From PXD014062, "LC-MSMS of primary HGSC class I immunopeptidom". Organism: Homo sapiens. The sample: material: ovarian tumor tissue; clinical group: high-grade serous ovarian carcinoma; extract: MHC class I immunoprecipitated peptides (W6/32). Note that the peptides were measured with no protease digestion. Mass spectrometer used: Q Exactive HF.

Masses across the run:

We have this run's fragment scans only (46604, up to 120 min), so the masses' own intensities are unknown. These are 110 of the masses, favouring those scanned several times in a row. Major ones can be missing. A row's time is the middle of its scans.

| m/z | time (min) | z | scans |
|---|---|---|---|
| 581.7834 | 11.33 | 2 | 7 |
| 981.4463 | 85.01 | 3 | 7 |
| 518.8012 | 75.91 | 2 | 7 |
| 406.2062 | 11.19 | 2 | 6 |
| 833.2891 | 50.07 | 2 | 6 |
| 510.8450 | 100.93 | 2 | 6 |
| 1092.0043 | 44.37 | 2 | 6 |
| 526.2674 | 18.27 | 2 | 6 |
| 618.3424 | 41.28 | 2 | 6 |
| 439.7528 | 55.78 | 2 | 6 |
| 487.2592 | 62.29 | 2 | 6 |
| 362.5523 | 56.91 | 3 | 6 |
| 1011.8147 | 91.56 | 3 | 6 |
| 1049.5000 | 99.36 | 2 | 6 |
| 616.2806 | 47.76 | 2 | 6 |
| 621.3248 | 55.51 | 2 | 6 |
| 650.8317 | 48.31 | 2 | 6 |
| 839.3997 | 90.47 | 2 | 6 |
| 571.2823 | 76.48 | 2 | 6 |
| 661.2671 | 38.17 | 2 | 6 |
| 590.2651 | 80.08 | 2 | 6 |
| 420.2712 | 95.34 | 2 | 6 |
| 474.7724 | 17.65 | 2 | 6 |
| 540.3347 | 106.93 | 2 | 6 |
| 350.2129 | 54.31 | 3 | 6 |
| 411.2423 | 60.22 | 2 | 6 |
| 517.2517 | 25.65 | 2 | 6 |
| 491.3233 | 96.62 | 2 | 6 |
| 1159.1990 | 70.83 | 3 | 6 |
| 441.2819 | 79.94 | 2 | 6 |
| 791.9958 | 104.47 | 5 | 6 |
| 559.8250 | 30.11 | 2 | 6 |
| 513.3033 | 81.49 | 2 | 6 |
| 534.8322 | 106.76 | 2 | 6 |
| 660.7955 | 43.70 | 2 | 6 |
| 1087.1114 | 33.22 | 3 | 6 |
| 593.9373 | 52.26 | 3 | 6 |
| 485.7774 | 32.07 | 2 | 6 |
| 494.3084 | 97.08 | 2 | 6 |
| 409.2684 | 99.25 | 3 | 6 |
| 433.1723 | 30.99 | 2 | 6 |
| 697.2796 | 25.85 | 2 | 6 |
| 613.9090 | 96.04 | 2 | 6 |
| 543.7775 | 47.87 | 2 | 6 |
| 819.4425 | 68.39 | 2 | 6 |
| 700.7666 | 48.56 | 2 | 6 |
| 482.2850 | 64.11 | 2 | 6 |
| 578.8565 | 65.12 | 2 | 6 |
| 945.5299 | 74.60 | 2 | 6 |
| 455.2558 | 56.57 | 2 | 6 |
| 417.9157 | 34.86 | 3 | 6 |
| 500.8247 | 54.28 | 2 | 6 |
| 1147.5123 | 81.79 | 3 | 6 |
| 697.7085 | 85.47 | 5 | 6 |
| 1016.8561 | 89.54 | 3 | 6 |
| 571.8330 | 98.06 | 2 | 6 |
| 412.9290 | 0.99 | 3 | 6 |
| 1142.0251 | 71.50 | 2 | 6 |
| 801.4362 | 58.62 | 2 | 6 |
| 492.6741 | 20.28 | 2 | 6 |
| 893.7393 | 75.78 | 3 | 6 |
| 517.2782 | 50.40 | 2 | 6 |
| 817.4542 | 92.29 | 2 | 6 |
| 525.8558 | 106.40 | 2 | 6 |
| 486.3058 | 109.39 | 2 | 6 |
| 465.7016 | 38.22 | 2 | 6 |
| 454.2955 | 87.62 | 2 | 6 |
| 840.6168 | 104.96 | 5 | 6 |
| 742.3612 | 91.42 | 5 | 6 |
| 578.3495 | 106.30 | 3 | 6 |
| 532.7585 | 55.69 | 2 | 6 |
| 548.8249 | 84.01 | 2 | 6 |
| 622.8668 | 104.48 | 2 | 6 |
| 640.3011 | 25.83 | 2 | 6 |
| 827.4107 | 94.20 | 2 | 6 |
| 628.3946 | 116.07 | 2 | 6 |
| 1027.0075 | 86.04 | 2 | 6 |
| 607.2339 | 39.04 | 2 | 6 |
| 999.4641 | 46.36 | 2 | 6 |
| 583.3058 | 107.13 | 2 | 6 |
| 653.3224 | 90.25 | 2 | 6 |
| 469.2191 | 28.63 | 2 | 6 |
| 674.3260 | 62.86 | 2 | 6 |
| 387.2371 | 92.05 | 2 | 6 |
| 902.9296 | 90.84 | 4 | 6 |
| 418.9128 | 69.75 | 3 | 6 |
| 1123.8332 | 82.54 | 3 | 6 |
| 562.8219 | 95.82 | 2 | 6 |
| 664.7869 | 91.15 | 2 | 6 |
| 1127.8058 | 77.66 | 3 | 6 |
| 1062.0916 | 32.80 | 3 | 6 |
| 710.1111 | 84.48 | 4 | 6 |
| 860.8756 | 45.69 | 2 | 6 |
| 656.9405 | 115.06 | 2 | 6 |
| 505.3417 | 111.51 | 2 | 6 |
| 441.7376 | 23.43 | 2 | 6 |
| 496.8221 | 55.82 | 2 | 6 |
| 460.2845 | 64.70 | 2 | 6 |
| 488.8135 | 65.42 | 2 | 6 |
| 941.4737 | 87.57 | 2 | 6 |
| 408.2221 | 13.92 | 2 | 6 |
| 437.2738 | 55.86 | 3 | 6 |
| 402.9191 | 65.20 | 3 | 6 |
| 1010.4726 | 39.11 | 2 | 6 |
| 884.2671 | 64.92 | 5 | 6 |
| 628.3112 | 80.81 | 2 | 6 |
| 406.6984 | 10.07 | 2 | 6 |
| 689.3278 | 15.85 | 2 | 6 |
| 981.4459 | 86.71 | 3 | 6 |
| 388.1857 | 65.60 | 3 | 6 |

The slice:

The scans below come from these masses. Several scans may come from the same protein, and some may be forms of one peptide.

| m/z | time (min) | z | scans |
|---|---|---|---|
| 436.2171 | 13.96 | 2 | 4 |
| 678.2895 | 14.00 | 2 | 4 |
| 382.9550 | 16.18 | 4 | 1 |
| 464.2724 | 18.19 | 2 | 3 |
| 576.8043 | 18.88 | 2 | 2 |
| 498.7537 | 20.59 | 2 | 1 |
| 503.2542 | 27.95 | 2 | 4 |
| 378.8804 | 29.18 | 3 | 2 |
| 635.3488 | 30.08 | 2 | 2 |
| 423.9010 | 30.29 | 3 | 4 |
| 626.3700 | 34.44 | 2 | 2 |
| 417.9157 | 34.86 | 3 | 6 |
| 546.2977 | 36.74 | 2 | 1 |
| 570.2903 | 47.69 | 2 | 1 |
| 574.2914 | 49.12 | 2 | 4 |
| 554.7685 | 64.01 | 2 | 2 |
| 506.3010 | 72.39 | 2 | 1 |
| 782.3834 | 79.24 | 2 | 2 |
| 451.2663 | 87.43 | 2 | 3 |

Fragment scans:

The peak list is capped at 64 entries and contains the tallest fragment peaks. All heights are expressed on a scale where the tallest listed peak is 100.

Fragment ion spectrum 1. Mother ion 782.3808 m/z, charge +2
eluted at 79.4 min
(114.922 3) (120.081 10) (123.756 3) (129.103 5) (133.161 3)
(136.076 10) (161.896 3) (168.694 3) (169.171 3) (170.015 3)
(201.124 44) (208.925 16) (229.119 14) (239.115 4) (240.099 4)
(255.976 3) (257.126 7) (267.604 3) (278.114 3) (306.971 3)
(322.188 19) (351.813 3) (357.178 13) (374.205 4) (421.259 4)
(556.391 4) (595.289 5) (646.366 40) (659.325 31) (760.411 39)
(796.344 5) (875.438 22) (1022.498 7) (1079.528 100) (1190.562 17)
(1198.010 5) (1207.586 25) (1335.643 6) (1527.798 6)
Leading candidate: DIQQGFDNPQVRF, very high
Protein: Sterol-4-alpha-carboxylate 3-dehydrogenase, decarboxylating (NSDHL, Q15738)
Interpreted peaks: immonium F at 120.081, a2 at 201.124, b2 at 229.119, int QQ at 257.126, y2 at 322.188, b3 at 357.178, y3 at 421.259, y10-H2O²⁺ at 595.289, y5 at 646.366, y11-H2O²⁺ at 659.325, y6 at 760.411, y7 at 875.438, y8 at 1022.498, y9 at 1079.528, y10-NH3 at 1190.562, y10 at 1207.586, y11 at 1335.643

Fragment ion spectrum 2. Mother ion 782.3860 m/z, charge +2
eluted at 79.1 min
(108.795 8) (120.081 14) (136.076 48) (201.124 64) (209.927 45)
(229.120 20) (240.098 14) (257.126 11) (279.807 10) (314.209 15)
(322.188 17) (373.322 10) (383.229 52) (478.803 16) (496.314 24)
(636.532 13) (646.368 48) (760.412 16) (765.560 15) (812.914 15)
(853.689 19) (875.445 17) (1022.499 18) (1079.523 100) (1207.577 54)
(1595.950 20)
The same precursor as scan 1 and at about the same time. Recurring here: that scan's b2, y2, y5, y6, y7, y8, y9 and y10.
Leading candidate: DIQQGFDNPQVRF, high
Protein: Sterol-4-alpha-carboxylate 3-dehydrogenase, decarboxylating (NSDHL, Q15738)
Interpreted peaks: immonium F at 120.081, a2 at 201.124, b2 at 229.120, int QQ at 257.126, y2 at 322.188, y5 at 646.368, y6 at 760.412, y7 at 875.445, y8 at 1022.499, y9 at 1079.523, y10 at 1207.577

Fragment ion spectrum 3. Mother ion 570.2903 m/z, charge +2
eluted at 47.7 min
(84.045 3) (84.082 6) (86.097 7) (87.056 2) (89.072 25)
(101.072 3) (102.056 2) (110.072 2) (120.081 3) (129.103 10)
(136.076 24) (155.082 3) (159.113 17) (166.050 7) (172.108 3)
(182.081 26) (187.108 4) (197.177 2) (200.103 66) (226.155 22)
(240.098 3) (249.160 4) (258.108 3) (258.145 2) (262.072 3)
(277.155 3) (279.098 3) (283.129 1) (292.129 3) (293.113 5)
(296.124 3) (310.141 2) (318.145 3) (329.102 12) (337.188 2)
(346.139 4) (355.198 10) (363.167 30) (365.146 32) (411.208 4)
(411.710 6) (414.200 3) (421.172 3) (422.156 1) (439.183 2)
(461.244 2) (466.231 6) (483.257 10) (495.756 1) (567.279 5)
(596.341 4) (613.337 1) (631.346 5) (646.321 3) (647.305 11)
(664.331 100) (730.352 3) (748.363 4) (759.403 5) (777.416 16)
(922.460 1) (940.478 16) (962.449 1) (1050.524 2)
Leading candidate: AQYLPKEQY, very high
Protein: Mitochondrial inner membrane m-AAA protease component AFG3L2 (AFG3L2, Q9Y4W6)
Interpreted peaks: immonium E-H2O at 84.045, immonium K-NH3 at 84.082, immonium L/I at 86.097, immonium Q at 101.072, immonium E at 102.056, immonium Y at 136.076, a2 at 172.108, y1 at 182.081, b2 at 200.103, int PK at 226.155, int EQ-H2O at 240.098, int YL-CO at 249.160, int EQ at 258.108, int KE at 258.145, int YL at 277.155, y2-H2O at 292.129, y2-NH3 at 293.113, y2 at 310.141, int PKE-H2O at 337.188, b3-NH3 at 346.139, int PKE at 355.198, b3 at 363.167, y3-H2O at 421.172, y3-NH3 at 422.156, y3 at 439.183, int PKEQ at 483.257, y4 at 567.279, y5-H2O at 646.321, y5-NH3 at 647.305, y5 at 664.331, y6-H2O at 759.403, y6 at 777.416, y7-H2O at 922.460, y7 at 940.478, y8-H2O at 1050.524

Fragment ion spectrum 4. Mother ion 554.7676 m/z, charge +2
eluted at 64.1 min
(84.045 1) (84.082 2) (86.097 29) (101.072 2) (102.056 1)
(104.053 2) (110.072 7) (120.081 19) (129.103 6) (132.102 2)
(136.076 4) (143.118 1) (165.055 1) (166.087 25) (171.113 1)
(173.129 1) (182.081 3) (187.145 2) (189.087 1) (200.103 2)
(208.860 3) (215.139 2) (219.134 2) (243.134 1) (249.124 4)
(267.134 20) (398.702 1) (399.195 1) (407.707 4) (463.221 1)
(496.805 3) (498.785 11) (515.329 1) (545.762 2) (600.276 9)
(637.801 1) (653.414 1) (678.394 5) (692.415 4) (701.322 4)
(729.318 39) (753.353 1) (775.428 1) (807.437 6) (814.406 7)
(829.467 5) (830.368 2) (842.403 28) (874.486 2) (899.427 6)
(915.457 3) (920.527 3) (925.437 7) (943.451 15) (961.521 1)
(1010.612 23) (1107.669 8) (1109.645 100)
Leading candidate: AQREDELTF, very high
Protein: 1-phosphatidylinositol 4,5-bisphosphate phosphodiesterase gamma-1 (PLCG1, P19174)
Interpreted peaks: immonium E-H2O at 84.045, immonium L/I at 86.097, immonium Q at 101.072, immonium E at 102.056, immonium F at 120.081, y1 at 166.087, int LT-CO at 187.145, b2 at 200.103, int LT at 215.139, int EL at 243.134, y2-H2O at 249.124, y2 at 267.134, b8-H2O²⁺ at 463.221, prec-H2O²⁺ at 545.762, b5 at 600.276, a6 at 701.322, b6 at 729.318, a7 at 814.406, b7 at 842.403, a8 at 915.457, b8-H2O at 925.437, b8 at 943.451

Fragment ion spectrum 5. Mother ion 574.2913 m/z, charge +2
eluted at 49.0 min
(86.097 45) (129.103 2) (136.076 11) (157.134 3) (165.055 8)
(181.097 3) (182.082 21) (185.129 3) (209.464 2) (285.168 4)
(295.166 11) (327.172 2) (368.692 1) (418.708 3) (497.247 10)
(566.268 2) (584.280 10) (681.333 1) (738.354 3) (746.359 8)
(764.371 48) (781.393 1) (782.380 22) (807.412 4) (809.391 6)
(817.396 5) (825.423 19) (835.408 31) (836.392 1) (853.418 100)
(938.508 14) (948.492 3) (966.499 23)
Leading candidate: RQPDSPTALY, very high
Protein: Myb-binding protein 1A (MYBBP1A, Q9BQG0)
Interpreted peaks: immonium L/I at 86.097, immonium Y at 136.076, int AL-CO at 157.134, y1 at 182.082, int AL at 185.129, b2 at 285.168, y2 at 295.166, b4 at 497.247, b5-H2O at 566.268, b5 at 584.280, b6 at 681.333, b7-H2O at 764.371, b7 at 782.380, a8 at 825.423, b8-H2O at 835.408, b8-NH3 at 836.392, b8 at 853.418, a9 at 938.508, b9-H2O at 948.492, b9 at 966.499

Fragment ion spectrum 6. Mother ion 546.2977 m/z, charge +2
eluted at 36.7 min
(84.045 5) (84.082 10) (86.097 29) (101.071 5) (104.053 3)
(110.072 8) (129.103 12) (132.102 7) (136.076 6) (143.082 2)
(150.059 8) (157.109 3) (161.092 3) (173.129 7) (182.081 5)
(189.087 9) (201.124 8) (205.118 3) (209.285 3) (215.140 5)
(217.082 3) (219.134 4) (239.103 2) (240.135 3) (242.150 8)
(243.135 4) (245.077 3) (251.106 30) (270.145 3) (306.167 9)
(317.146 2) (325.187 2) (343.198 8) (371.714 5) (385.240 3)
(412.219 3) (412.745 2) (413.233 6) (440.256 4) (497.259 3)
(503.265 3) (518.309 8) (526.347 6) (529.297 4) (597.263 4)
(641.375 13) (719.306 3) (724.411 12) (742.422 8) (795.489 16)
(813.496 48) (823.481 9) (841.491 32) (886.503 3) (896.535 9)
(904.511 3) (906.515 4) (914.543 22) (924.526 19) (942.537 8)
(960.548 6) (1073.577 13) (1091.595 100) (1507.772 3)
Leading candidate: RQIKDTVTM, very high
Protein: Disks large homolog 5 (DLG5, Q8TDM6)
Interpreted peaks: immonium Q-NH3 at 84.045, immonium K-NH3 at 84.082, immonium L/I at 86.097, immonium Q at 101.071, immonium M at 104.053, y1 at 150.059, y2 at 251.106, b6²⁺ at 371.714, b4 at 526.347, b5 at 641.375, b6-H2O at 724.411, b6 at 742.422, a7 at 813.496, b7-H2O at 823.481, b7 at 841.491, a8 at 914.543, b8-H2O at 924.526, b8 at 942.537, prec at 1091.595

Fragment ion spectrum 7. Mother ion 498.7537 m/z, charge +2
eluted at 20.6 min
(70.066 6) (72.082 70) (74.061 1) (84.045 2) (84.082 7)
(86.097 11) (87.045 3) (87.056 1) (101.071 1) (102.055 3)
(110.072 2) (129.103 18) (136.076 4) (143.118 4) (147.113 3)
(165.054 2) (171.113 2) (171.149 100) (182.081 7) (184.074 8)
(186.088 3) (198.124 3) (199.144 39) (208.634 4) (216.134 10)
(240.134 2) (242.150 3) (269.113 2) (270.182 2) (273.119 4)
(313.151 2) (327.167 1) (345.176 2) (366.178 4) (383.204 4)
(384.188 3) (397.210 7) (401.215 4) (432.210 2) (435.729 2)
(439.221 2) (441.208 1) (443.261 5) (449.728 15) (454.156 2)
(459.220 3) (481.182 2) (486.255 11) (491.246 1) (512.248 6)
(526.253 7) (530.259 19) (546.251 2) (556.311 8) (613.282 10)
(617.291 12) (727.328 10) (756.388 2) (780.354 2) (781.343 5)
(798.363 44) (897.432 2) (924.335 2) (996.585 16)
Leading candidate: VVANSKESY, very high
Protein: Large ribosomal subunit protein eL22 (RPL22, P35268)
Interpreted peaks: immonium V at 72.082, immonium E-H2O at 84.045, immonium K-NH3 at 84.082, immonium N at 87.056, immonium E at 102.055, immonium Y at 136.076, int VA-CO at 143.118, int VA at 171.113, a2 at 171.149, y1 at 182.081, int AN at 186.088, int SK-H2O at 198.124, b2 at 199.144, int SK at 216.134, y2 at 269.113, b3 at 270.182, int ANS at 273.119, int SKE-H2O at 327.167, int SKE at 345.176, int ANSK at 401.215, int SKES at 432.210, int NSKE at 459.220, y4 at 526.253, y5 at 613.282, y6 at 727.328, y7-H2O at 780.354, y7-NH3 at 781.343, y7 at 798.363, y8 at 897.432

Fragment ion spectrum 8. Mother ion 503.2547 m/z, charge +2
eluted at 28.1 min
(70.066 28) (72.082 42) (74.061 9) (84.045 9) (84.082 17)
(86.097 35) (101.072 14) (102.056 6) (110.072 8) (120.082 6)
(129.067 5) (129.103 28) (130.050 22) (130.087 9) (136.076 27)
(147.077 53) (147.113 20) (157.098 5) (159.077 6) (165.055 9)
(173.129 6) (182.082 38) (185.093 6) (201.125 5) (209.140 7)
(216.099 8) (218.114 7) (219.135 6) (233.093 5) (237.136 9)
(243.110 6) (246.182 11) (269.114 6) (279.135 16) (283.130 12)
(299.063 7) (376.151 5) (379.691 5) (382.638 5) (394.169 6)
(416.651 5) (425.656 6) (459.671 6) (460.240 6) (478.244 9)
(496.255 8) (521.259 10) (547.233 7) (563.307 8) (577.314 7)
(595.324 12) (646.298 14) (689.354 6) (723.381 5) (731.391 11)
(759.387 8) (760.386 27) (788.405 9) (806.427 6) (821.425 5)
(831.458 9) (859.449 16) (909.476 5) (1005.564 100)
Leading candidate: KMVGDVTGAQ, low
Protein: Interferon-induced transmembrane protein 1 (IFITM1, P13164) (or a close relative), if the peptide is right
Interpreted peaks: immonium V at 72.082, immonium T at 74.061, immonium Q-NH3 at 84.045, immonium K-NH3 at 84.082, immonium Q at 101.072, y1-H2O at 129.067, y1-NH3 at 130.050, y1 at 147.077, y2 at 218.114, b8 at 788.405, b9 at 859.449

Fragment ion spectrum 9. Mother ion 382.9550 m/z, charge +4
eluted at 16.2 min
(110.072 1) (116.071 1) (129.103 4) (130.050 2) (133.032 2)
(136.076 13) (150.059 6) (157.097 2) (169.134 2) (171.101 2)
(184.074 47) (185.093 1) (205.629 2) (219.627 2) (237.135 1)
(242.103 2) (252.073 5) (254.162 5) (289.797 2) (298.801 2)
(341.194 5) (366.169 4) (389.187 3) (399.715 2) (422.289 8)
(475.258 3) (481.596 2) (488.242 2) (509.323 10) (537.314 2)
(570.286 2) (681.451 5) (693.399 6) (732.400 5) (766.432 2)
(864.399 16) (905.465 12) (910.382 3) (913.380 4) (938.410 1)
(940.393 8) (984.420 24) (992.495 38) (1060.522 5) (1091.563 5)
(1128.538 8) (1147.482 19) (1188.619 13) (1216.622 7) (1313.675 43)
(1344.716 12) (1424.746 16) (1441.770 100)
Leading candidate: SPRPVSGMERERK, very high
Protein: Casein kinase I isoform delta (CSNK1D, P48730)
Interpreted peaks: y1-H2O at 129.103, a2 at 157.097, b3²⁺ at 171.101, b2 at 185.093, b4²⁺ at 219.627, int PR at 254.162, b3 at 341.194, y8-NH3²⁺ at 488.242, a5 at 509.323, b5 at 537.314, y7 at 905.465, y8 at 992.495, y9 at 1091.563, y10 at 1188.619, y11 at 1344.716, y12-NH3 at 1424.746, y12 at 1441.770

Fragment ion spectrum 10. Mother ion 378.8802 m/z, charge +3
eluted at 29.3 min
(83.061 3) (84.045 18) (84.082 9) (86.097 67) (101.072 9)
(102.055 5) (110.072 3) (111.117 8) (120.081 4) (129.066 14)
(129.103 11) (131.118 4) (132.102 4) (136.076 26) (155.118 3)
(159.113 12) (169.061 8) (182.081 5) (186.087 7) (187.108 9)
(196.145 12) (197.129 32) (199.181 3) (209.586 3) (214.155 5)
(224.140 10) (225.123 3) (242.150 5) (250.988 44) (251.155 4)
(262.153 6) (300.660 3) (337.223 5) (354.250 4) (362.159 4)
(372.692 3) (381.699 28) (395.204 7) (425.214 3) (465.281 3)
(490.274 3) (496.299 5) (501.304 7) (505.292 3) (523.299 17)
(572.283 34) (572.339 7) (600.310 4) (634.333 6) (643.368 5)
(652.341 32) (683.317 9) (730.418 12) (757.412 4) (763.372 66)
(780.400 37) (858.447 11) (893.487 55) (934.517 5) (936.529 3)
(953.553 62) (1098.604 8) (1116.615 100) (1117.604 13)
Leading candidate: QIIQEKRGY, very high
Protein: Interferon-induced transmembrane protein 1 (IFITM1, P13164)
Interpreted peaks: immonium E-H2O at 84.045, immonium K-NH3 at 84.082, immonium L/I at 86.097, a1 at 101.072, immonium E at 102.055, immonium Y at 136.076, y1 at 182.081, a2 at 214.155, b2-H2O at 224.140, b2-NH3 at 225.123, b2 at 242.150, y4²⁺ at 262.153, b3-H2O at 337.223, y6-H2O²⁺ at 381.699, y3 at 395.204, b4-H2O at 465.281, y4-H2O at 505.292, y4 at 523.299, y5-H2O at 634.333, y5 at 652.341, y6-NH3 at 763.372, y6 at 780.400, y7 at 893.487, b8-NH3 at 936.529, b8 at 953.553

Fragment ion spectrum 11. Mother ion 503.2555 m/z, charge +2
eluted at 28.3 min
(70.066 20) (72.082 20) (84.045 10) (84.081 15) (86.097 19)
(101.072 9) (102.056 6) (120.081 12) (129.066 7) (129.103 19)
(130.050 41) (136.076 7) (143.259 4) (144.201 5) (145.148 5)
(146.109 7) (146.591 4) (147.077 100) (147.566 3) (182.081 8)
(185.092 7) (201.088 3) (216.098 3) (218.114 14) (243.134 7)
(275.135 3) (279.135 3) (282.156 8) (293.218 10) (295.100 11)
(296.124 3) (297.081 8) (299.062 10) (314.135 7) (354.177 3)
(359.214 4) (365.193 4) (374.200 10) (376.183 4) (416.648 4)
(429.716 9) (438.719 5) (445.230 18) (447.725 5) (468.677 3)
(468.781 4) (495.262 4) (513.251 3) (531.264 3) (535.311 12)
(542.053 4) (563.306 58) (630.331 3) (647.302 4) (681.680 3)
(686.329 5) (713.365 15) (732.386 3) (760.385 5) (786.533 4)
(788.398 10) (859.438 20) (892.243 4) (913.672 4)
Leading candidate: KMVGDVTGAQ, very high
Protein: Interferon-induced transmembrane protein 1 (IFITM1, P13164) (or a close relative)
Interpreted peaks: immonium V at 72.082, immonium Q-NH3 at 84.045, immonium K-NH3 at 84.081, immonium Q at 101.072, y1-H2O at 129.066, y1-NH3 at 130.050, y1 at 147.077, y2-NH3 at 201.088, y2 at 218.114, y3 at 275.135, b3 at 359.214, y4 at 376.183, b5-H2O at 513.251, b5 at 531.264, b6 at 630.331, y7 at 647.302, b7-H2O at 713.365, b8 at 788.398, b9 at 859.438

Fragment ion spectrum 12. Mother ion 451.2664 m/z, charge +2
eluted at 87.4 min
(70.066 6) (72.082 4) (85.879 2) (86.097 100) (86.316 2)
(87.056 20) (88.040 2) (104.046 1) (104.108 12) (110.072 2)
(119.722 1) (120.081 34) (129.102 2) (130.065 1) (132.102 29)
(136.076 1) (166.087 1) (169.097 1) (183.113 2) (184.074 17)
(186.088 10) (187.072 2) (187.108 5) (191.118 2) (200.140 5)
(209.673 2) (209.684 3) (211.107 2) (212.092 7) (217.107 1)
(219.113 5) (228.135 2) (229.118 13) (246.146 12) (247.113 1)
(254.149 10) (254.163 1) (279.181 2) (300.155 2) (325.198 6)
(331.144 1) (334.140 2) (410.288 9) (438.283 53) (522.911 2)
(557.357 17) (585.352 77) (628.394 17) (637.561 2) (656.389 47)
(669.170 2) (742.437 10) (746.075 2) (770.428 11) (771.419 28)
Leading candidate: RPALFANL, very high
Protein: Myb-binding protein 1A (MYBBP1A, Q9BQG0)
Interpreted peaks: immonium P at 70.066, immonium L/I at 86.097, immonium N at 87.056, immonium F at 120.081, y1 at 132.102, int PA at 169.097, int AN at 186.088, int FA-CO at 191.118, int FA at 219.113, y2-H2O at 228.135, y2-NH3 at 229.118, y2 at 246.146, b2 at 254.163, y3-NH3 at 300.155, b3 at 325.198, a4 at 410.288, b4 at 438.283, a5 at 557.357, b5 at 585.352, a6 at 628.394, b6 at 656.389, a7 at 742.437, b7 at 770.428

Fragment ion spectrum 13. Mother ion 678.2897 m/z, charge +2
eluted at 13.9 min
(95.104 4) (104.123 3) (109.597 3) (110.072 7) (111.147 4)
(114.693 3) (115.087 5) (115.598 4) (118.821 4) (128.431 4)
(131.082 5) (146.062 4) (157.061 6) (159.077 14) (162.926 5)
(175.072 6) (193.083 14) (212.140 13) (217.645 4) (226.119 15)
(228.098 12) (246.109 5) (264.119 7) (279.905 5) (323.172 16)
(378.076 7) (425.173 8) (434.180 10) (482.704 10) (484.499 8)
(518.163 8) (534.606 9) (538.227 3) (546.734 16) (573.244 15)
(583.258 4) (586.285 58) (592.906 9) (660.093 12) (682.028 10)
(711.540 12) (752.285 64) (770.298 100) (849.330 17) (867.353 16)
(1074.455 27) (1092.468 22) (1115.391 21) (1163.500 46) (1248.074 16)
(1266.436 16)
Leading candidate: ESAEHSEPPQASS, high
Protein: Pancreatic progenitor cell differentiation and proliferation factor (PPDPF, Q9H3Y8)
Interpreted peaks: immonium H at 110.072, int SA-CO at 131.082, int SA at 159.077, y2-H2O at 175.072, y2 at 193.083, int PQ at 226.119, y3-H2O at 246.109, y3 at 264.119, int PPQ at 323.172, b8-H2O²⁺ at 425.173, b8²⁺ at 434.180, b9²⁺ at 482.704, b10-NH3²⁺ at 538.227, b10²⁺ at 546.734, b11-H2O²⁺ at 573.244, y6 at 586.285, b7-H2O at 752.285, b7 at 770.298, b8-H2O at 849.330, b8 at 867.353, b10-H2O at 1074.455, b10 at 1092.468, b11 at 1163.500

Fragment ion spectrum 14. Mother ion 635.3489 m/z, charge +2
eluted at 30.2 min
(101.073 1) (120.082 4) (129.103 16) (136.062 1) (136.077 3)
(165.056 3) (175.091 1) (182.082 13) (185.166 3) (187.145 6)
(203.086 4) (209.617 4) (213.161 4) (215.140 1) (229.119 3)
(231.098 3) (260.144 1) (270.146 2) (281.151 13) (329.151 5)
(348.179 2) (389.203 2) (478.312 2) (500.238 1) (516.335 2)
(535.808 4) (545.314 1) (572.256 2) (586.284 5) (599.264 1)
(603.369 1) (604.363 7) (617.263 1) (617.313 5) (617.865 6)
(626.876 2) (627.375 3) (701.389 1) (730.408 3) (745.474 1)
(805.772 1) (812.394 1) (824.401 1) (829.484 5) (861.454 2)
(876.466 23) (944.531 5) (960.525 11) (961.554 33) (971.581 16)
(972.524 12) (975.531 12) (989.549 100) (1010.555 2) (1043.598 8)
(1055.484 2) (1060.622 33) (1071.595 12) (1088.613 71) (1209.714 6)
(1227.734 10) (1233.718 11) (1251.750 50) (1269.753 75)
Leading candidate: KMKKSSGEIVY, very high
Protein: Large ribosomal subunit protein eL20 (RPL18A, Q02543)
Interpreted peaks: immonium Y at 136.077, y1 at 182.082, b2 at 260.144, y2 at 281.151, b4 at 516.335, b10-H2O²⁺ at 535.808, b5 at 603.369, b8 at 876.466, a9 at 961.554, b9-NH3 at 972.524, b9 at 989.549, y9 at 1010.555, a10 at 1060.622, b10-NH3 at 1071.595, b10 at 1088.613

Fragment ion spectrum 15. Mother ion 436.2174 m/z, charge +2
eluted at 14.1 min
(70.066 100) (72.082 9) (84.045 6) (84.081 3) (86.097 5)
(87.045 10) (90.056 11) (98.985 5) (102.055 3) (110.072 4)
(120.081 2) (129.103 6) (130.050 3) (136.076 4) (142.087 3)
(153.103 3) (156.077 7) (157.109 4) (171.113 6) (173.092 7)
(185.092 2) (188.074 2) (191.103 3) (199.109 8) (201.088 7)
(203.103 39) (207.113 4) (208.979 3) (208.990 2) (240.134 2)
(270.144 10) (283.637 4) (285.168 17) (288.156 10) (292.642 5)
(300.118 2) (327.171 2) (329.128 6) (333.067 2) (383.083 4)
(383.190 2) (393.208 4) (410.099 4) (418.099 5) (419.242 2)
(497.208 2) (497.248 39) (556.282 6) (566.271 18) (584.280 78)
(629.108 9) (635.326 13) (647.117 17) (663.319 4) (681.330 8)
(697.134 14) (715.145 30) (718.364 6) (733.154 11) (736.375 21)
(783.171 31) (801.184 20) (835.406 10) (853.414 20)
Compared with scan 5, the neutral mass is about 276.15 Da lighter. The peaks in common include scan 5's b2, b4, b5 and b6.
Leading candidate: RQPDSPTA, high
Protein: Myb-binding protein 1A (MYBBP1A, Q9BQG0)
Interpreted peaks: immonium P at 70.066, immonium Q-NH3 at 84.045, y1 at 90.056, int PT-CO at 171.113, y2-H2O at 173.092, int SP at 185.092, y2 at 191.103, int PT at 199.109, y3-H2O at 270.144, b5-H2O²⁺ at 283.637, b2 at 285.168, y3 at 288.156, b5²⁺ at 292.642, int PDS at 300.118, b4 at 497.248, a5 at 556.282, b5-H2O at 566.271, b5 at 584.280, b6-H2O at 663.319, b6 at 681.330

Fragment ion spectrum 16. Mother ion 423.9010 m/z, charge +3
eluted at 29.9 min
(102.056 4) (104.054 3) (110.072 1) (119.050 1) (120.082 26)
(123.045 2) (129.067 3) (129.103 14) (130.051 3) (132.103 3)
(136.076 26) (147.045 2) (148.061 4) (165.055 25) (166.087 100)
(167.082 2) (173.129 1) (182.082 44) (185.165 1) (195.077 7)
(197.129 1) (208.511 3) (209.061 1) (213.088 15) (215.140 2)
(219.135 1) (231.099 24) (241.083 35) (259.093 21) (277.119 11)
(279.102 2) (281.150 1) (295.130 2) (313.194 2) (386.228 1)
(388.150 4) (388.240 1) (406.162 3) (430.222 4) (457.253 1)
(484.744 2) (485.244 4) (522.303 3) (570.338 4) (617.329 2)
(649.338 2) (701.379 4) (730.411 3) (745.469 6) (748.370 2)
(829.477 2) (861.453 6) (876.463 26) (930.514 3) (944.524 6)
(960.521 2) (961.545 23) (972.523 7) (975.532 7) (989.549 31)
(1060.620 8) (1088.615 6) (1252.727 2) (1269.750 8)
Same neutral mass as scan 14, in a different charge state and at about the same time. The peaks in common include that scan's b8, b9, b10, y1 and y2.
Leading candidate: KMKKSSGEIVY, high
Protein: Large ribosomal subunit protein eL20 (RPL18A, Q02543)
Interpreted peaks: immonium E at 102.056, immonium M at 104.054, immonium Y at 136.076, y1 at 182.082, y2 at 281.150, b3 at 388.240, b8-NH3²⁺ at 430.222, b8 at 876.463, b9-NH3 at 972.523, b9 at 989.549, a10 at 1060.620, b10 at 1088.615

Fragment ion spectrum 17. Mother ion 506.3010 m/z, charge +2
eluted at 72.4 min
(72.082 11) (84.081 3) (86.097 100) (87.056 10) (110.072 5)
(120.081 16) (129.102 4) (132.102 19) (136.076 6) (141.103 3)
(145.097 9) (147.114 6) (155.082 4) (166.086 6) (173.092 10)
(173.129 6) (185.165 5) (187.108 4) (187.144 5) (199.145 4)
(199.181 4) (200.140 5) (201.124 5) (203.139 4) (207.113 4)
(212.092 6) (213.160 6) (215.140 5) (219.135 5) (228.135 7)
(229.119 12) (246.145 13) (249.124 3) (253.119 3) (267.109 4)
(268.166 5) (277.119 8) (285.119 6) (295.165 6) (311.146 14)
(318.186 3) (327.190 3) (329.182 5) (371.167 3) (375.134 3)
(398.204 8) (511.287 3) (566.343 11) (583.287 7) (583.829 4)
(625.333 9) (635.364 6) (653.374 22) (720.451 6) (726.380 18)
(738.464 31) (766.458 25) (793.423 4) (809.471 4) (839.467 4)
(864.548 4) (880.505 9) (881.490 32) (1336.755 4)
Leading candidate: APRLQSLNL, very high
Protein: Leucine-rich repeat-containing protein 47 (LRRC47, Q8N1G4)
Interpreted peaks: immonium L/I at 86.097, immonium N at 87.056, y1 at 132.102, a2 at 141.103, y2-H2O at 228.135, y2-NH3 at 229.119, y2 at 246.145, b6-H2O²⁺ at 318.186, b6²⁺ at 327.190, int LQS at 329.182, b5 at 566.343, b6-H2O at 635.364, b6 at 653.374, a7 at 738.464, b7 at 766.458, b8 at 880.505

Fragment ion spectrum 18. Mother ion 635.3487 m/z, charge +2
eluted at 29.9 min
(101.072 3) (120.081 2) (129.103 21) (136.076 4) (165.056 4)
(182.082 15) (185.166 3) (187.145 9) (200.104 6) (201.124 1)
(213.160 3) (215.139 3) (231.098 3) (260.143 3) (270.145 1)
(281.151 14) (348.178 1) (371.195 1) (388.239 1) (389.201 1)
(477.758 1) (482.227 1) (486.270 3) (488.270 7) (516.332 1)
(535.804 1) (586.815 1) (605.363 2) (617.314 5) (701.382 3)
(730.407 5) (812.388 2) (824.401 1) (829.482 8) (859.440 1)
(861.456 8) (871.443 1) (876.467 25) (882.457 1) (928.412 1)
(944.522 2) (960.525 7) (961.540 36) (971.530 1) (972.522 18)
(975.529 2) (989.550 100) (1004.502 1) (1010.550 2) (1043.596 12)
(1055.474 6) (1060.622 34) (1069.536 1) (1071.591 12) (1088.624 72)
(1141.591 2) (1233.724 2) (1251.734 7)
The same precursor as scan 14 and at about the same time. The peaks in common include scan 14's b2, b4, b8, b9, b10, y1, y2 and y9.
Leading candidate: KMKKSSGEIVY, very high
Protein: Large ribosomal subunit protein eL20 (RPL18A, Q02543)
Interpreted peaks: immonium Y at 136.076, y1 at 182.082, int IV-CO at 185.166, int IV at 213.160, b2 at 260.143, y2 at 281.151, b3 at 388.239, b9-H2O²⁺ at 486.270, b4 at 516.332, b10-H2O²⁺ at 535.804, b8-NH3 at 859.440, b8 at 876.467, y8 at 882.457, b9-H2O at 971.530, b9-NH3 at 972.522, b9 at 989.550, y9 at 1010.550, a10 at 1060.622, b10-NH3 at 1071.591, b10 at 1088.624, y10 at 1141.591

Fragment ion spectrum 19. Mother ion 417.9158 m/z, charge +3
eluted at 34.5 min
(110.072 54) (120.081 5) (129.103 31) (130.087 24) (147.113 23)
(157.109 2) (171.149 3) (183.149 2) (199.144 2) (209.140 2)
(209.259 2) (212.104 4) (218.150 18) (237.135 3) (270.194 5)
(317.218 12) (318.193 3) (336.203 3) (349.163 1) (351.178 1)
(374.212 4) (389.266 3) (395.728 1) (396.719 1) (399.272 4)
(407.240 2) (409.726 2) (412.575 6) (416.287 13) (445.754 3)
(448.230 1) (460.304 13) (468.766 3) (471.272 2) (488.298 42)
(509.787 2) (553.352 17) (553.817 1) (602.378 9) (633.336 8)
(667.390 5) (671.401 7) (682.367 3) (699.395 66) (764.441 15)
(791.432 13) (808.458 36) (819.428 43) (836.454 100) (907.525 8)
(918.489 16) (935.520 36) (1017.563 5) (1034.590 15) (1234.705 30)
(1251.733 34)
Leading candidate: RIFAPNHVVAK, very high
Protein: Large ribosomal subunit protein eL20 (RPL18A, Q02543)
Interpreted peaks: immonium H at 110.072, immonium F at 120.081, y1-H2O at 129.103, y1-NH3 at 130.087, y1 at 147.113, int VV-CO at 171.149, int VV at 199.144, int HV-CO at 209.140, int PN at 212.104, y2 at 218.150, int HV at 237.135, b2 at 270.194, y3 at 317.218, int HVV at 336.203, int PNH at 349.163, int NHV at 351.178, y7-NH3²⁺ at 374.212, a3 at 389.266, int HVVA at 407.240, b7-H2O²⁺ at 409.726, y4 at 416.287, int PNHV at 448.230, a4 at 460.304, b4-NH3 at 471.272, b4 at 488.298, y5 at 553.352, y6 at 667.390, a6 at 671.401, b6-NH3 at 682.367, b6 at 699.395, y7 at 764.441, a7 at 808.458, b7-NH3 at 819.428, b7 at 836.454, a8 at 907.525, b8-NH3 at 918.489, b8 at 935.520, b9-NH3 at 1017.563, b9 at 1034.590, prec at 1251.733

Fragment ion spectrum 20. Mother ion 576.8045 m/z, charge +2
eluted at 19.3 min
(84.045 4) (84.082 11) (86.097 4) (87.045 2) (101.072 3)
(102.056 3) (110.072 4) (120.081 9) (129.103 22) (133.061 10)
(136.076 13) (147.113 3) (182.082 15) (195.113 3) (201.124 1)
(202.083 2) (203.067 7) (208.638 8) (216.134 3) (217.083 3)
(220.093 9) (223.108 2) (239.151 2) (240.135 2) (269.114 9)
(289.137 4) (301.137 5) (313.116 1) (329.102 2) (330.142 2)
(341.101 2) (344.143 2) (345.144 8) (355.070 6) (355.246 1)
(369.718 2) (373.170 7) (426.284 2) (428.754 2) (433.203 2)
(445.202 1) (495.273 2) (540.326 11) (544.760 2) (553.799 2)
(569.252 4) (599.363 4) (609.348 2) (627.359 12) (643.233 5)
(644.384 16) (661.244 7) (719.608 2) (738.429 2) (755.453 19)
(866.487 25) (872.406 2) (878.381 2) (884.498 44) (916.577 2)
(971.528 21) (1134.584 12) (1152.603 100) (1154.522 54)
Relative to scan 7, this peptide measures about 156.10 Da heavier. Recurring here: that scan's y1 and y2. Moved by the same mass: that scan's b2 to 355.246 (b3 here), b3 to 426.284 (b4 here).
Leading candidate: RVVANSKESY, very high
Protein: Large ribosomal subunit protein eL22 (RPL22, P35268)
Interpreted peaks: immonium E-H2O at 84.045, immonium K-NH3 at 84.082, immonium E at 102.056, immonium Y at 136.076, y1 at 182.082, b2-NH3 at 239.151, y2 at 269.114, b3 at 355.246, b7-NH3²⁺ at 369.718, b4 at 426.284, b5 at 540.326, a6 at 599.363, b6-H2O at 609.348, b6 at 627.359, b7-NH3 at 738.429, b7 at 755.453, b8-H2O at 866.487, b8 at 884.498, b9 at 971.528, prec at 1152.603

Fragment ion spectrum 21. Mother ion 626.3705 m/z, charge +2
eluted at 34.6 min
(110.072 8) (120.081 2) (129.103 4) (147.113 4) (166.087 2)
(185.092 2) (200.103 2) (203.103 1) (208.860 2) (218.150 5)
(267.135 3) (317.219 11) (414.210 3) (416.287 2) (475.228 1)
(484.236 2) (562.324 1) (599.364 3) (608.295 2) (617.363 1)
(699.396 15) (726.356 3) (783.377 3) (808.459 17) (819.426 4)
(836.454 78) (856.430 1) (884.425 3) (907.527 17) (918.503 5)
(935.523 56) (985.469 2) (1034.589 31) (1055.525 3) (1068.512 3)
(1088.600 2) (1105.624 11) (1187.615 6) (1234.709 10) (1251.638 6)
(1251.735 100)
The same neutral mass as scan 19, at another charge and at about the same time. Shared peaks include scan 19's b6, b7, b8, b9, y1, y2, y3 and y4.
Leading candidate: RIFAPNHVVAK, very high
Protein: Large ribosomal subunit protein eL20 (RPL18A, Q02543)
Interpreted peaks: immonium H at 110.072, immonium F at 120.081, y1-H2O at 129.103, y1 at 147.113, y2 at 218.150, y3 at 317.219, y4 at 416.287, prec-H2O²⁺ at 617.363, b6 at 699.396, a7 at 808.459, b7-NH3 at 819.426, b7 at 836.454, a8 at 907.527, b8-NH3 at 918.503, b8 at 935.523, b9 at 1034.589, b10-NH3 at 1088.600, b10 at 1105.624, prec at 1251.735
Probable co-eluting peptide: RQEPSQGTTTF (2+), giving y1 at 166.087, y2 at 267.135, b3 at 414.210, b6 at 726.356, b7 at 783.377, b8 at 884.425, b9 at 985.469

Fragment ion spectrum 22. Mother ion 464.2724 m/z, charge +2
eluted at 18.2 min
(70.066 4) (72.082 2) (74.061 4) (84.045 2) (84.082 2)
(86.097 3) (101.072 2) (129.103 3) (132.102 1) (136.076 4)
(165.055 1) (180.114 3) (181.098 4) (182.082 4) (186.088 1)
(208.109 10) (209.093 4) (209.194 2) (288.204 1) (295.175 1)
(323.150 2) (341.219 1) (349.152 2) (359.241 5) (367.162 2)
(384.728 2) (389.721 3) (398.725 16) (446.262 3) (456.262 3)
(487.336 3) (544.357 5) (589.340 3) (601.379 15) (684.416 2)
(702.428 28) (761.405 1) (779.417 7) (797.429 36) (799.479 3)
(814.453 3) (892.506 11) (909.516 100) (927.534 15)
Leading candidate: QPTGGKARL, very high
Protein: Small ribosomal subunit protein eS27 (RPS27, P42677) (or a close relative)
Interpreted peaks: immonium P at 70.066, immonium T at 74.061, immonium Q-NH3 at 84.045, immonium K-NH3 at 84.082, immonium L/I at 86.097, a1 at 101.072, y1 at 132.102, b2-H2O at 208.109, b2-NH3 at 209.093, y2 at 288.204, y3 at 359.241, b4-NH3 at 367.162, b8-H2O²⁺ at 389.721, b8²⁺ at 398.725, y4 at 487.336, y5 at 544.357, y6 at 601.379, y7-H2O at 684.416, y7 at 702.428, b8-NH3 at 779.417, y8 at 799.479, prec at 927.534

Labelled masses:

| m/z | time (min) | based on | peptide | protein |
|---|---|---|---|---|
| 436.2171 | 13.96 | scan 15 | RQPDSPTA | MYBBP1A |
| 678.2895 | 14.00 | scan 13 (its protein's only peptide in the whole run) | ESAEHSEPPQASS | PPDPF (rests on one peptide) |
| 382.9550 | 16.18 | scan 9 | SPRPVSGMERERK | CSNK1D |
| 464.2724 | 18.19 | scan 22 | QPTGGKARL | RPS27 (or a close relative) |
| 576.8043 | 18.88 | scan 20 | RVVANSKESY | RPL22 |
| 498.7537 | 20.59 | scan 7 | VVANSKESY | RPL22 |
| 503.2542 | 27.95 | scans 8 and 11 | KMVGDVTGAQ | IFITM1 (or a close relative) |
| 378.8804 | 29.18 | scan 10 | QIIQEKRGY | IFITM1 |
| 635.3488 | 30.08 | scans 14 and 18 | KMKKSSGEIVY | RPL18A |
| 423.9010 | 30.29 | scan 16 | KMKKSSGEIVY | RPL18A |
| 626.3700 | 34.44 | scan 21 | RIFAPNHVVAK | RPL18A |
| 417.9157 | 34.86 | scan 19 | RIFAPNHVVAK | RPL18A |
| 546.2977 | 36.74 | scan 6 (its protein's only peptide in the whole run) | RQIKDTVTM | DLG5 (rests on one peptide) |
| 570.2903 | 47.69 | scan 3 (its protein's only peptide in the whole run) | AQYLPKEQY | AFG3L2 (rests on one peptide) |
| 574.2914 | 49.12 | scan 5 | RQPDSPTALY | MYBBP1A |
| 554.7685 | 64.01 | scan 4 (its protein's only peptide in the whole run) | AQREDELTF | PLCG1 (rests on one peptide) |
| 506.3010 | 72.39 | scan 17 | APRLQSLNL | LRRC47 |
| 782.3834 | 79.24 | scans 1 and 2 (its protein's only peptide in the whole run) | DIQQGFDNPQVRF | NSDHL (rests on one peptide) |
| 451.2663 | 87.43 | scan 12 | RPALFANL | MYBBP1A |

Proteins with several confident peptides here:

- Scans 5, 12 and 15: 3 peptides of Myb-binding protein 1A (MYBBP1A, Q9BQG0). These scans cover residues 130-137 and 913-922 of its 1328 residues.
- Scans 7 and 20: 2 peptides of Large ribosomal subunit protein eL22 (RPL22, P35268). These scans cover residues 101-110 of its 128 residues.
- Scans 10 and 11: 2 peptides of Interferon-induced transmembrane protein 1 (IFITM1, P13164). These scans cover residues 67-76 and 117-125 of its 125 residues. 1 of the peptides could also come from a close relative. Scan 8 may belong here too.
- Scans 14, 16, 18, 19 and 21: 2 peptides of Large ribosomal subunit protein eL20 (RPL18A, Q02543). These scans cover residues 31-41 and 53-63 of its 176 residues.